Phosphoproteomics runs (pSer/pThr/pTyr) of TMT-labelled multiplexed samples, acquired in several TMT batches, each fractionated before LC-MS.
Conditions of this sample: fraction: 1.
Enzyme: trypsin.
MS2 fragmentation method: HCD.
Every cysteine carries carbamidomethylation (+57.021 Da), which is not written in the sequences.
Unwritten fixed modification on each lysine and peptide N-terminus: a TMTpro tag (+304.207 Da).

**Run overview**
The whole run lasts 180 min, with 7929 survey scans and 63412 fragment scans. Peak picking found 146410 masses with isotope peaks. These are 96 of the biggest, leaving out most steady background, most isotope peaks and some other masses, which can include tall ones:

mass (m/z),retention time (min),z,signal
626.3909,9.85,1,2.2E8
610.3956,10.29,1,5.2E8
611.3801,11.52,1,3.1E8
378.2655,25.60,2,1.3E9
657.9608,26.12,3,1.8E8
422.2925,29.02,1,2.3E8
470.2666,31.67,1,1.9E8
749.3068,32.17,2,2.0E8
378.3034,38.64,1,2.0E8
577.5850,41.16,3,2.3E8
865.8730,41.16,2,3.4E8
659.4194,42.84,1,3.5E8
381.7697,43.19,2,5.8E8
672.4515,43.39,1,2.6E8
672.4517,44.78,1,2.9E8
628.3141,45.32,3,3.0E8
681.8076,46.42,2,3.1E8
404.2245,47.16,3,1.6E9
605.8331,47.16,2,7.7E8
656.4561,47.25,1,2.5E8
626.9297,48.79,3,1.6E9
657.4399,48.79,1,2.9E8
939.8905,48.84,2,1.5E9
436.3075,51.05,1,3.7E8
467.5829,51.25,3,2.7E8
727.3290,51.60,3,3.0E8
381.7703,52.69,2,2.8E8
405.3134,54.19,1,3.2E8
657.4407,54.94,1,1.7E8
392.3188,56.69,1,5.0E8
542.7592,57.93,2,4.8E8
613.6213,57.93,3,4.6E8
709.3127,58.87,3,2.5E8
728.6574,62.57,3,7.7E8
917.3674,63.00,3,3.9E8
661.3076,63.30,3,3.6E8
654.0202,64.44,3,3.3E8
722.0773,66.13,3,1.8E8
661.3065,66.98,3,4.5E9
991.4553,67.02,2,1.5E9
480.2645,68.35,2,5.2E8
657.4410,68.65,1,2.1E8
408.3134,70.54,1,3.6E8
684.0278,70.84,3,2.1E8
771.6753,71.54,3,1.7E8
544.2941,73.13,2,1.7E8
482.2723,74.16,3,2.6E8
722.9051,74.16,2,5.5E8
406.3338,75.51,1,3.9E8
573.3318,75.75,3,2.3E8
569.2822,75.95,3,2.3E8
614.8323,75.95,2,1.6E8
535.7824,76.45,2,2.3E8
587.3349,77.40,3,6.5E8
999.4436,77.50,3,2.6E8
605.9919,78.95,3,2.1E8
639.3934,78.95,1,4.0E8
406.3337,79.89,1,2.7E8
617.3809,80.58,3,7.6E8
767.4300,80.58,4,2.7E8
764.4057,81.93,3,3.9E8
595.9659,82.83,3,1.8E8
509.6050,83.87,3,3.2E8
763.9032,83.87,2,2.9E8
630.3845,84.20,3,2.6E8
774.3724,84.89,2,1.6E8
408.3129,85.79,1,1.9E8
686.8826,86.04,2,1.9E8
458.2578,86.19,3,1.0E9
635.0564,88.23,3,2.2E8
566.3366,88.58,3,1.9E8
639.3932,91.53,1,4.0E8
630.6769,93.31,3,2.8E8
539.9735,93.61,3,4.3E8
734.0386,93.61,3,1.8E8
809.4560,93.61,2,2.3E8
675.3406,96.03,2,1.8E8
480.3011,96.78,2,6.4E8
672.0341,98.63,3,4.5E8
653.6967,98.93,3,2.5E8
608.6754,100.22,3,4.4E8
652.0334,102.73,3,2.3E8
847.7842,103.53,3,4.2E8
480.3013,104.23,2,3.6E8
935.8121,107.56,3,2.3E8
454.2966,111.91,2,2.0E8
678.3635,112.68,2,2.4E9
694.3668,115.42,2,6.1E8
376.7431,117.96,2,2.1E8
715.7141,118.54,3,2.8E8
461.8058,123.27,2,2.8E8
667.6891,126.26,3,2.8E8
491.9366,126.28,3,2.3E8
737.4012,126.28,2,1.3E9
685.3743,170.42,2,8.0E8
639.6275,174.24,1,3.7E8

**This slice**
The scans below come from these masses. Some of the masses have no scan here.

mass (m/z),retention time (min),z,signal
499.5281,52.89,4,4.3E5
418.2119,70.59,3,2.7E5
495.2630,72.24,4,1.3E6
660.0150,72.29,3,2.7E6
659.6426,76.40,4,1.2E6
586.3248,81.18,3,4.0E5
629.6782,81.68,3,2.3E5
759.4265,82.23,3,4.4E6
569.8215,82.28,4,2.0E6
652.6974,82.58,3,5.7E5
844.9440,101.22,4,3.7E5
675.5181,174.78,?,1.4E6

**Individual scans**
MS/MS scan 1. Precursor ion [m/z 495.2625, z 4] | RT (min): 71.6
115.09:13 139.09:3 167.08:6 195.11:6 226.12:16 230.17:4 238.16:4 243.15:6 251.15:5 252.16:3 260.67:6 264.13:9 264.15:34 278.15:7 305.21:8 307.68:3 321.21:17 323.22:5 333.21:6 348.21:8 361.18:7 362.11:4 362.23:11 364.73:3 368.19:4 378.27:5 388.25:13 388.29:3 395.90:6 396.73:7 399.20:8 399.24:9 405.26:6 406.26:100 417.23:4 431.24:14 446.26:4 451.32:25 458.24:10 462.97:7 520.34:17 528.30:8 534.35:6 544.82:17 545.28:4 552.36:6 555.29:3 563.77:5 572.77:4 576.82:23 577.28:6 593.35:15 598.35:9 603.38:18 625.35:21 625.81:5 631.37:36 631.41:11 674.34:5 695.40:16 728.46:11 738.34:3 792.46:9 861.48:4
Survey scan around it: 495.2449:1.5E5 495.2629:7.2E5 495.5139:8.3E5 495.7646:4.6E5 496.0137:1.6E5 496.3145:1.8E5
Rank 1: TPQPPPPS[Phospho]PPM[Oxidation]K - almost certain, 98%
Ion assignments:
m/z 195.11: int(PP)
m/z 226.12: int(PQ)
m/z 305.21: whole tag
m/z 348.21: y3(2+)
m/z 362.11: int(PPS[Phospho])
m/z 364.73: y4-CH4SO(2+)
m/z 378.27: a1
m/z 396.73: y4(2+)
m/z 406.26: b1
m/z 431.24: y5-H3PO4(2+)
m/z 451.32: y1
m/z 528.30: y7-H3PO4(2+)
m/z 534.35: y2-CH4SO
m/z 545.28: y7-CH4SO(2+)
m/z 576.82: y8-H3PO4(2+)
m/z 577.28: y7(2+)
m/z 598.35: y2
m/z 603.38: a3
m/z 625.35: y9-H3PO4(2+)
m/z 625.81: y8(2+)
m/z 631.37: b3
m/z 631.41: y3-CH4SO
m/z 674.34: y9(2+)
m/z 695.40: y3
m/z 728.46: y4-CH4SO
m/z 792.46: y4
m/z 861.48: y5-H3PO4

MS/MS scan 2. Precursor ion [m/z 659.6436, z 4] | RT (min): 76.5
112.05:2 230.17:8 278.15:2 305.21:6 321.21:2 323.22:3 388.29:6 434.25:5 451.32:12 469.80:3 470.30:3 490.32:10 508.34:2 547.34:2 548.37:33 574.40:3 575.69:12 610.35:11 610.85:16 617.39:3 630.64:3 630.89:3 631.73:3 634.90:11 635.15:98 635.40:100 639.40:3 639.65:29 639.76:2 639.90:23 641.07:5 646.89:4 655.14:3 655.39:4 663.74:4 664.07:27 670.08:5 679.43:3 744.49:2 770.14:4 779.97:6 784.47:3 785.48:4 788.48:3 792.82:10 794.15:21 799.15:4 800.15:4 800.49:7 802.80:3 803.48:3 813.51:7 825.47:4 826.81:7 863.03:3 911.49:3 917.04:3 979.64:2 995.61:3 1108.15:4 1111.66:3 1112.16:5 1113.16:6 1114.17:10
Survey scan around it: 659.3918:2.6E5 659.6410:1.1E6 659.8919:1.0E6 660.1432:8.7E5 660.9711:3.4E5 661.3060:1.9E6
Rank 1: EIKPSEKPVS[Phospho]PK - more likely than not, 75%
Ion assignments:
m/z 305.21: whole tag
m/z 434.25: b1
m/z 451.32: y1
m/z 490.32: b3(2+)
m/z 547.34: b2
m/z 548.37: y2
m/z 575.69: b7(3+)
m/z 617.39: y3-H3PO4
m/z 635.15: precursor-H3PO4(4+)
m/z 635.40: precursor-H3PO4(4+) 13C
m/z 641.07: b9(3+)
m/z 646.89: b6(2+)
m/z 655.14: precursor-H2O(4+)
m/z 655.39: precursor-NH3(4+)
m/z 779.97: y9-H3PO4(2+)
m/z 813.51: y5-H3PO4
m/z 863.03: b7(2+)
m/z 911.49: y5
m/z 979.64: b3
m/z 995.61: b10-H3PO4(2+)

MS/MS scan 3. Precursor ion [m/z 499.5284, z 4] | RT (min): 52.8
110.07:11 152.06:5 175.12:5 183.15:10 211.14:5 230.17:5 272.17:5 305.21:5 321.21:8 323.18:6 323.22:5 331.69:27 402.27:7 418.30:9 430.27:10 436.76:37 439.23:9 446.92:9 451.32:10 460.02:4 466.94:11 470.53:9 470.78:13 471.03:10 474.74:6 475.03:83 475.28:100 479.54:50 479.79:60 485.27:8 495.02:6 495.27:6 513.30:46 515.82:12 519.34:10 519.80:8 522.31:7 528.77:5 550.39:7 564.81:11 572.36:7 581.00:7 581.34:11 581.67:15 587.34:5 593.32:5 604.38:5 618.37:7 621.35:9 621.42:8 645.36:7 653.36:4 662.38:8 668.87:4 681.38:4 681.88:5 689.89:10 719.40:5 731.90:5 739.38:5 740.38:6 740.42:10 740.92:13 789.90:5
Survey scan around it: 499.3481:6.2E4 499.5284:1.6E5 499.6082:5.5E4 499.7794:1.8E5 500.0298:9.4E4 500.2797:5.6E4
Rank 1: LTPSRPS[Phospho]PLPHRPR - more likely than not, 65%
Ion assignments:
m/z 110.07: imm H
m/z 175.12: y1
m/z 272.17: y2
m/z 305.21: whole tag
m/z 323.18: y5-NH3(2+)
m/z 331.69: y5(2+)
m/z 418.30: b1
m/z 430.27: b5(2+)
m/z 436.76: y7(2+)
m/z 475.03: precursor-H3PO4(4+)
m/z 475.28: precursor-H3PO4(4+) 13C
m/z 495.02: precursor-H2O(4+)
m/z 495.27: precursor-NH3(4+)
m/z 513.30: b7-H3PO4(2+)
m/z 519.34: b2
m/z 519.80: y9-H3PO4(2+)
m/z 618.37: b9-H3PO4(2+)
m/z 645.36: y5-NH3
m/z 662.38: y5
m/z 689.89: y12-H3PO4(2+)
m/z 740.42: y13-H3PO4(2+)
m/z 740.92: y13-H3PO4(2+) 13C

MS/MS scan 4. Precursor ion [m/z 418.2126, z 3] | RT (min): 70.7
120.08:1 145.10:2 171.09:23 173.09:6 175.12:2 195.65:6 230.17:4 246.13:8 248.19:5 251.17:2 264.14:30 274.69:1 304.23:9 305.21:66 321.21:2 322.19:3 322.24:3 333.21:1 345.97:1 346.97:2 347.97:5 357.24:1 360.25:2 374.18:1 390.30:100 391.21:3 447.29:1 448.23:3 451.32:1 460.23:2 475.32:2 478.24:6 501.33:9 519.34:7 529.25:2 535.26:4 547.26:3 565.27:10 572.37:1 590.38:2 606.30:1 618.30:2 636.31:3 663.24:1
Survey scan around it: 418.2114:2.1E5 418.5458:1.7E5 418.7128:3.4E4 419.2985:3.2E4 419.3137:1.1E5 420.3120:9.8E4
Rank 1: ITASSS[Phospho]FR - more likely than not, 65%; alternatively ITASS[Phospho]SFR - less likely, 25%; alternatively ITAS[Phospho]SSFR - less likely, 5%
Ion assignments under the best match:
m/z 120.08: imm F
m/z 175.12: y1
m/z 305.21: whole tag
m/z 322.19: y2
m/z 390.30: a1
m/z 391.21: y3-H3PO4
m/z 478.24: y4-H3PO4
m/z 501.33: b2-H2O
m/z 519.34: b2
m/z 565.27: y5-H3PO4
m/z 572.37: b3-H2O
m/z 590.38: b3
m/z 636.31: y6-H3PO4
m/z 663.24: y5

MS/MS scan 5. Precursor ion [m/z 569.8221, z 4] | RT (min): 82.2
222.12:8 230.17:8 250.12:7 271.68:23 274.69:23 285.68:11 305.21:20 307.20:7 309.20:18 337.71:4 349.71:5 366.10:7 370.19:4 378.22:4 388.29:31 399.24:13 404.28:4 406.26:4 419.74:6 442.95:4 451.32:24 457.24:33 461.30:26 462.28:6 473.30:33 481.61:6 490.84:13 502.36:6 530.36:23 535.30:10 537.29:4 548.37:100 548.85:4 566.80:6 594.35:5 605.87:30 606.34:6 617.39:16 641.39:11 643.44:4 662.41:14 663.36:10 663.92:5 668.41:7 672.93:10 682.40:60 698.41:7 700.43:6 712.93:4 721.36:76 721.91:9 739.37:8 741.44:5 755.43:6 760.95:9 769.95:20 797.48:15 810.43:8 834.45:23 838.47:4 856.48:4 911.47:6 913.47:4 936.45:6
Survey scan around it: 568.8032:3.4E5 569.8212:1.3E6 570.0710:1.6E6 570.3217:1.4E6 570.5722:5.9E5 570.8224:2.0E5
Rank 1: TEADLPKPTS[Phospho]PK - almost certain, 99%
Ion assignments:
m/z 274.69: y2(2+)
m/z 305.21: whole tag
m/z 309.20: y3-H3PO4(2+)
m/z 366.10: int(PTS[Phospho])
m/z 406.26: b1
m/z 451.32: y1
m/z 457.24: y5(2+)
m/z 481.61: y7(3+)
m/z 530.36: y2-H2O
m/z 535.30: b2
m/z 548.37: y2
m/z 606.34: b3
m/z 617.39: y3-H3PO4
m/z 643.44: int(LPK)
m/z 672.93: y7-H3PO4(2+)
m/z 682.40: b7(2+)
m/z 721.36: b4
m/z 721.91: y7(2+)
m/z 834.45: b5
m/z 913.47: y5

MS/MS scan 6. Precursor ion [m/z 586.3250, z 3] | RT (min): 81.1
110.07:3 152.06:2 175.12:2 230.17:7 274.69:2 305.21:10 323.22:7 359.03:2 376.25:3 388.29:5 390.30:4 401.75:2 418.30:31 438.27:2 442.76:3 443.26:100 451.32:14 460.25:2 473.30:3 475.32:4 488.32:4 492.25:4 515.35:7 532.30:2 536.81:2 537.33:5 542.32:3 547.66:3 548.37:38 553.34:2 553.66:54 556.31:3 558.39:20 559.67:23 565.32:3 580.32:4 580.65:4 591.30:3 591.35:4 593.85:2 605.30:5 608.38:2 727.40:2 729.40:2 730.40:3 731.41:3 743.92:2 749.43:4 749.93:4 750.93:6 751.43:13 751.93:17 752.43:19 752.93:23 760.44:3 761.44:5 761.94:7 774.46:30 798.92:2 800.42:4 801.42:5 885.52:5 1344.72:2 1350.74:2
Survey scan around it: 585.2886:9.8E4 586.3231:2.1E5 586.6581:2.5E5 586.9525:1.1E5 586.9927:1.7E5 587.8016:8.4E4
Rank 1: FRPPT[Phospho]PEPK - almost certain, 98%
Ion assignments:
m/z 274.69: y2(2+)
m/z 305.21: whole tag
m/z 401.75: b4(2+)
m/z 443.26: b5-H3PO4(2+)
m/z 451.32: y1
m/z 492.25: b5(2+)
m/z 548.37: y2
m/z 553.66: precursor-H3PO4(3+)
m/z 556.31: b7-H3PO4(2+)
m/z 580.32: precursor-H2O(3+)
m/z 580.65: precursor-NH3(3+)
m/z 591.35: b2-NH3
m/z 605.30: b7(2+)
m/z 608.38: b2
m/z 774.46: y4
m/z 885.52: b5-H3PO4

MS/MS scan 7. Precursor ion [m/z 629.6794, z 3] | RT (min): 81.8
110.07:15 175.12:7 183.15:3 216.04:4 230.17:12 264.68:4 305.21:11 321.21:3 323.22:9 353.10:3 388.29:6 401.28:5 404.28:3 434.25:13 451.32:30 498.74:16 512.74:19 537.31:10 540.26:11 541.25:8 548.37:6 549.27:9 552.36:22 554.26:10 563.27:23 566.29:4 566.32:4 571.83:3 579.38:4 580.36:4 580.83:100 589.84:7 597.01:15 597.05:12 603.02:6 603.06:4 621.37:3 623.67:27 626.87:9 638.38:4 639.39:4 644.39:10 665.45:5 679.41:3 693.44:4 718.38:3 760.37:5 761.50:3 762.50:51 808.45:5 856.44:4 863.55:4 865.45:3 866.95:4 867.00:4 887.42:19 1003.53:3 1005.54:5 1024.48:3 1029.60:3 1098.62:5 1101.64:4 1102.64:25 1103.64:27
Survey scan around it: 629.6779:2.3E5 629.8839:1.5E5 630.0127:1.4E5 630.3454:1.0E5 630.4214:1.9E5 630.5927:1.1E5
Rank 1: EPIY[Phospho]HTPITK - almost certain, 99%
Ion assignments:
m/z 110.07: imm H
m/z 216.04: imm Y(ph)
m/z 305.21: whole tag
m/z 434.25: b1
m/z 451.32: y1
m/z 512.74: b5(2+)
m/z 552.36: y2
m/z 554.26: b6-H2O(2+)
m/z 563.27: b6(2+)
m/z 597.01: precursor-H3PO4(3+)
m/z 623.67: precursor-H2O(3+)
m/z 644.39: b3
m/z 665.45: y3
m/z 718.38: y9-H2O(2+)
m/z 762.50: y4
m/z 863.55: y5
m/z 887.42: b4
m/z 1024.48: b5

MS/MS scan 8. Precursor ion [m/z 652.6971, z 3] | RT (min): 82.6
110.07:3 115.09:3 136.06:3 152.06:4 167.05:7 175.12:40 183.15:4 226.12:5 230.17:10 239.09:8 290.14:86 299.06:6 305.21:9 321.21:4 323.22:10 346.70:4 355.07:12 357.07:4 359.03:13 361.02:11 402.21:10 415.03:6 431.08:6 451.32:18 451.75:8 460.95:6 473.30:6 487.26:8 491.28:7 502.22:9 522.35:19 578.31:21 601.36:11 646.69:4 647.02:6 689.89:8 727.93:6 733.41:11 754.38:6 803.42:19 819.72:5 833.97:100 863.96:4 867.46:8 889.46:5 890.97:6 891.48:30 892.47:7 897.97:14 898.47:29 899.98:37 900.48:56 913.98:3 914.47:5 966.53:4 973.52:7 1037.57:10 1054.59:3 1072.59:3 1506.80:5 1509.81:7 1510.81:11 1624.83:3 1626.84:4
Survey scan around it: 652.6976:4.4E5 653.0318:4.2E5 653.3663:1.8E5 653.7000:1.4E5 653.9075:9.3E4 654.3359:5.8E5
Rank 1: GESPQVAVIIRPDDR - almost certain, 99%
Ion assignments:
m/z 175.12: y1
m/z 226.12: int(PQ)
m/z 290.14: y2
m/z 305.21: whole tag
m/z 491.28: b2
m/z 502.22: y4
m/z 578.31: b3
m/z 646.69: precursor-H2O(3+)
m/z 647.02: precursor-NH3(3+)
m/z 689.89: y12(2+)
m/z 727.93: b11(2+)
m/z 733.41: y13(2+)
m/z 754.38: y6-NH3
m/z 803.42: b5
m/z 833.97: b13(2+)
m/z 867.46: y7-NH3
m/z 891.48: b14(2+)
m/z 966.53: y8-NH3
m/z 973.52: b7
m/z 1037.57: y9-NH3
m/z 1054.59: y9
m/z 1072.59: b8

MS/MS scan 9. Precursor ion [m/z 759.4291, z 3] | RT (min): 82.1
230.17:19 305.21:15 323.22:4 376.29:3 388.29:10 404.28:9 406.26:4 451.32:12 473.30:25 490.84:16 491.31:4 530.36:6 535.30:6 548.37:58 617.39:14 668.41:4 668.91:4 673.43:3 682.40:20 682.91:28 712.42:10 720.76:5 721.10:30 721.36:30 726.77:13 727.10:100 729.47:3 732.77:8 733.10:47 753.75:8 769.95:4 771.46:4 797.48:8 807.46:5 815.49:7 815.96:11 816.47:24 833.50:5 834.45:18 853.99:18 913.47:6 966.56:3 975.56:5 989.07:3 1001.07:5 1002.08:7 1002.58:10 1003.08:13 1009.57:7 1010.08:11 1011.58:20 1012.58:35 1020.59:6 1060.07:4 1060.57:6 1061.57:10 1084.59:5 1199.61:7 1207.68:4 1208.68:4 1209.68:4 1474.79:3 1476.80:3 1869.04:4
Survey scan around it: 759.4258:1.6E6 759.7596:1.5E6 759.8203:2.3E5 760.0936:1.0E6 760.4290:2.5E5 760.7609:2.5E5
The same neutral mass as scan 5, in a different charge state and at about the same time. Recurring here: that scan's b1, b2, b4, b5, b7(2+), y1, y2 and y5.
Rank 1: TEADLPKPTS[Phospho]PK - almost certain, 98%
Ion assignments:
m/z 305.21: whole tag
m/z 406.26: b1
m/z 451.32: y1
m/z 530.36: y2-H2O
m/z 535.30: b2
m/z 548.37: y2
m/z 617.39: y3-H3PO4
m/z 682.40: b7(2+)
m/z 682.91: b7(2+) 13C
m/z 721.36: b4
m/z 726.77: precursor-H3PO4(3+)
m/z 729.47: y8-H3PO4(2+)
m/z 753.75: precursor-NH3(3+)
m/z 815.49: y5-H3PO4
m/z 815.96: b10-H3PO4(2+)
m/z 834.45: b5
m/z 913.47: y5

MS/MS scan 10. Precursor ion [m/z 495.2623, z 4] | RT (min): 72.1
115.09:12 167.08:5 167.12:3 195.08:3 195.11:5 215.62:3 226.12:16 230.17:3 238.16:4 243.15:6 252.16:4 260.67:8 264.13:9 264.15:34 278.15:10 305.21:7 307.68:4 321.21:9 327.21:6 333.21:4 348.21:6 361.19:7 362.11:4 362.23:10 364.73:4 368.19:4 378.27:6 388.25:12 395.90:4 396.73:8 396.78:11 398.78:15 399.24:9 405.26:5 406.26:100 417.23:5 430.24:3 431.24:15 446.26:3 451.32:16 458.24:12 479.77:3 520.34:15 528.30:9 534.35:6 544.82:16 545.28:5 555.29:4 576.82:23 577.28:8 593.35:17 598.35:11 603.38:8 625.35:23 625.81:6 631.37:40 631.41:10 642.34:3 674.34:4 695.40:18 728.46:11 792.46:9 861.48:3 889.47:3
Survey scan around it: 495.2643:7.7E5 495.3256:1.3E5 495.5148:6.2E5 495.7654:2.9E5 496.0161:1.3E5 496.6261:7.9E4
The same precursor as scan 1. Shared peaks include that scan's y2, y3, y3(2+), y4, y4(2+), y7(2+), y8(2+) and y9(2+).
Rank 1: TPQPPPPS[Phospho]PPM[Oxidation]K - almost certain, 99%
Ion assignments:
m/z 167.12: int(PP-CO)
m/z 195.11: int(PP)
m/z 226.12: int(PQ)
m/z 305.21: whole tag
m/z 348.21: y3(2+)
m/z 362.11: int(PPS[Phospho])
m/z 364.73: y4-CH4SO(2+)
m/z 378.27: a1
m/z 396.73: y4(2+)
m/z 406.26: b1
m/z 431.24: y5-H3PO4(2+)
m/z 451.32: y1
m/z 479.77: y6-H3PO4(2+)
m/z 528.30: y7-H3PO4(2+)
m/z 534.35: y2-CH4SO
m/z 545.28: y7-CH4SO(2+)
m/z 576.82: y8-H3PO4(2+)
m/z 577.28: y7(2+)
m/z 598.35: y2
m/z 603.38: a3
m/z 625.35: y9-H3PO4(2+)
m/z 625.81: y8(2+)
m/z 631.37: b3
m/z 631.41: y3-CH4SO
m/z 642.34: y9-CH4SO(2+)
m/z 674.34: y9(2+)
m/z 695.40: y3
m/z 728.46: y4-CH4SO
m/z 792.46: y4
m/z 861.48: y5-H3PO4

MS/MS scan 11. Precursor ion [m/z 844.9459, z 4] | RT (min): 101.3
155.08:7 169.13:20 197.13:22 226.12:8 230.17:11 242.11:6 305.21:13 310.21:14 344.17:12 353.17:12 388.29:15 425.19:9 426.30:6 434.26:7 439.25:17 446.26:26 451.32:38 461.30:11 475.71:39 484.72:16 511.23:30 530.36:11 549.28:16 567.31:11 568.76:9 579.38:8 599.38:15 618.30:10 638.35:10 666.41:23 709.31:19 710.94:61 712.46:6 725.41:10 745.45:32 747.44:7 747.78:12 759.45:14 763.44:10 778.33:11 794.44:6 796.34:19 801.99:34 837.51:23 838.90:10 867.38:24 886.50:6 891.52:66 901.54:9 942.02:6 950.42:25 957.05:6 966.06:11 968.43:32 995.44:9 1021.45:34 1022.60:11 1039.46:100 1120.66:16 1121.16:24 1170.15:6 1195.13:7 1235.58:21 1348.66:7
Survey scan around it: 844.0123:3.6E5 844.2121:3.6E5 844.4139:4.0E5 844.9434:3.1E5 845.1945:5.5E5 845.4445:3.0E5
Rank 1: EDCSATAPVLEQAIS[Phospho]PKPQSQK - almost certain, 99%
Ion assignments:
m/z 169.13: int(PV-CO)
m/z 197.13: int(PV)
m/z 226.12: int(PQ)
m/z 305.21: whole tag
m/z 310.21: int(PVL)
m/z 434.26: b1
m/z 439.25: int(PVLE)
m/z 446.26: y5(2+)
m/z 451.32: y1
m/z 530.36: int(PK)
m/z 549.28: b2
m/z 567.31: int(PVLEQ)
m/z 579.38: y2
m/z 638.35: int(PVLEQA)
m/z 666.41: y3
m/z 709.31: b3
m/z 710.94: y7(2+)
m/z 745.45: y8-H3PO4(2+)
m/z 778.33: b4-H2O
m/z 794.44: y8(2+)
m/z 796.34: b4
m/z 801.99: y9-H3PO4(2+)
m/z 837.51: y10-H3PO4(2+)
m/z 867.38: b5
m/z 886.50: y10(2+)
m/z 891.52: y5
m/z 901.54: y11-H3PO4(2+)
m/z 942.02: y11-NH3(2+)
m/z 950.42: b6-H2O
m/z 966.06: y12-H3PO4(2+)
m/z 968.43: b6
m/z 1021.45: b7-H2O
m/z 1022.60: y13-H3PO4(2+)
m/z 1039.46: b7
m/z 1120.66: y15-H3PO4(2+)
m/z 1121.16: y15-H3PO4(2+) 13C
m/z 1235.58: b9
m/z 1348.66: b10

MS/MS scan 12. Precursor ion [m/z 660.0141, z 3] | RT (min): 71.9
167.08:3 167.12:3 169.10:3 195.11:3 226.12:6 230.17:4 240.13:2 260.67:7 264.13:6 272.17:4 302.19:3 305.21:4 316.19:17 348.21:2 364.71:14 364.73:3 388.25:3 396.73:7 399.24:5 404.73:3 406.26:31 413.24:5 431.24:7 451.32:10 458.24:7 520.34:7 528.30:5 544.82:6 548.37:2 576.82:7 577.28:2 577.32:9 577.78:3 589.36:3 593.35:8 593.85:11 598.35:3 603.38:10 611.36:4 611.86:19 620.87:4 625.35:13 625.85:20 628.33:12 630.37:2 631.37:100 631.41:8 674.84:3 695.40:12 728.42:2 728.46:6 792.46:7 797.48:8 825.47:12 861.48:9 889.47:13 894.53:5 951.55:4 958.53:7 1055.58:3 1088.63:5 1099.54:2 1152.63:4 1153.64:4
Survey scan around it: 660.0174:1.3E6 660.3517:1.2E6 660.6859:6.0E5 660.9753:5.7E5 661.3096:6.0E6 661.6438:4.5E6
Same neutral mass as scan 10, in a different charge state and at about the same time. Recurring here: that scan's b3, y1, y2, y3, y3(2+), y4, y4(2+) and y7(2+).
Rank 1: TPQPPPPS[Phospho]PPM[Oxidation]K - almost certain, 99%
Ion assignments:
m/z 167.12: int(PP-CO)
m/z 195.11: int(PP)
m/z 226.12: int(PQ)
m/z 305.21: whole tag
m/z 348.21: y3(2+)
m/z 364.73: y4-CH4SO(2+)
m/z 396.73: y4(2+)
m/z 406.26: b1
m/z 431.24: y5-H3PO4(2+)
m/z 451.32: y1
m/z 528.30: y7-H3PO4(2+)
m/z 576.82: y8-H3PO4(2+)
m/z 577.28: y7(2+)
m/z 577.32: y8-H3PO4(2+) 13C
m/z 577.78: y7(2+) 13C
m/z 598.35: y2
m/z 603.38: a3
m/z 625.35: y9-H3PO4(2+)
m/z 625.85: y9-H3PO4(2+) 13C
m/z 631.37: b3
m/z 631.41: y3-CH4SO
m/z 695.40: y3
m/z 728.42: b4
m/z 728.46: y4-CH4SO
m/z 792.46: y4
m/z 797.48: a5
m/z 825.47: b5
m/z 861.48: y5-H3PO4
m/z 958.53: y6-H3PO4
m/z 1055.58: y7-H3PO4
m/z 1152.63: y8-H3PO4
m/z 1153.64: y8-H3PO4 13C

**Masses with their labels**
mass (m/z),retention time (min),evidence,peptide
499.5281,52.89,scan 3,LTPSRPS[Phospho]PLPHRPR (uncertain)
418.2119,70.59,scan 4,ITASSS[Phospho]FR (site uncertain)
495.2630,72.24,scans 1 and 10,TPQPPPPS[Phospho]PPM[Oxidation]K
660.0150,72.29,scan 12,TPQPPPPS[Phospho]PPM[Oxidation]K
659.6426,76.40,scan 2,EIKPSEKPVS[Phospho]PK (uncertain)
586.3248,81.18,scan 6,FRPPT[Phospho]PEPK
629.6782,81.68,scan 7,EPIY[Phospho]HTPITK
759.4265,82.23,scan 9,TEADLPKPTS[Phospho]PK
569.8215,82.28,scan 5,TEADLPKPTS[Phospho]PK
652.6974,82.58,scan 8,GESPQVAVIIRPDDR
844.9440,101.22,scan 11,EDCSATAPVLEQAIS[Phospho]PKPQSQK
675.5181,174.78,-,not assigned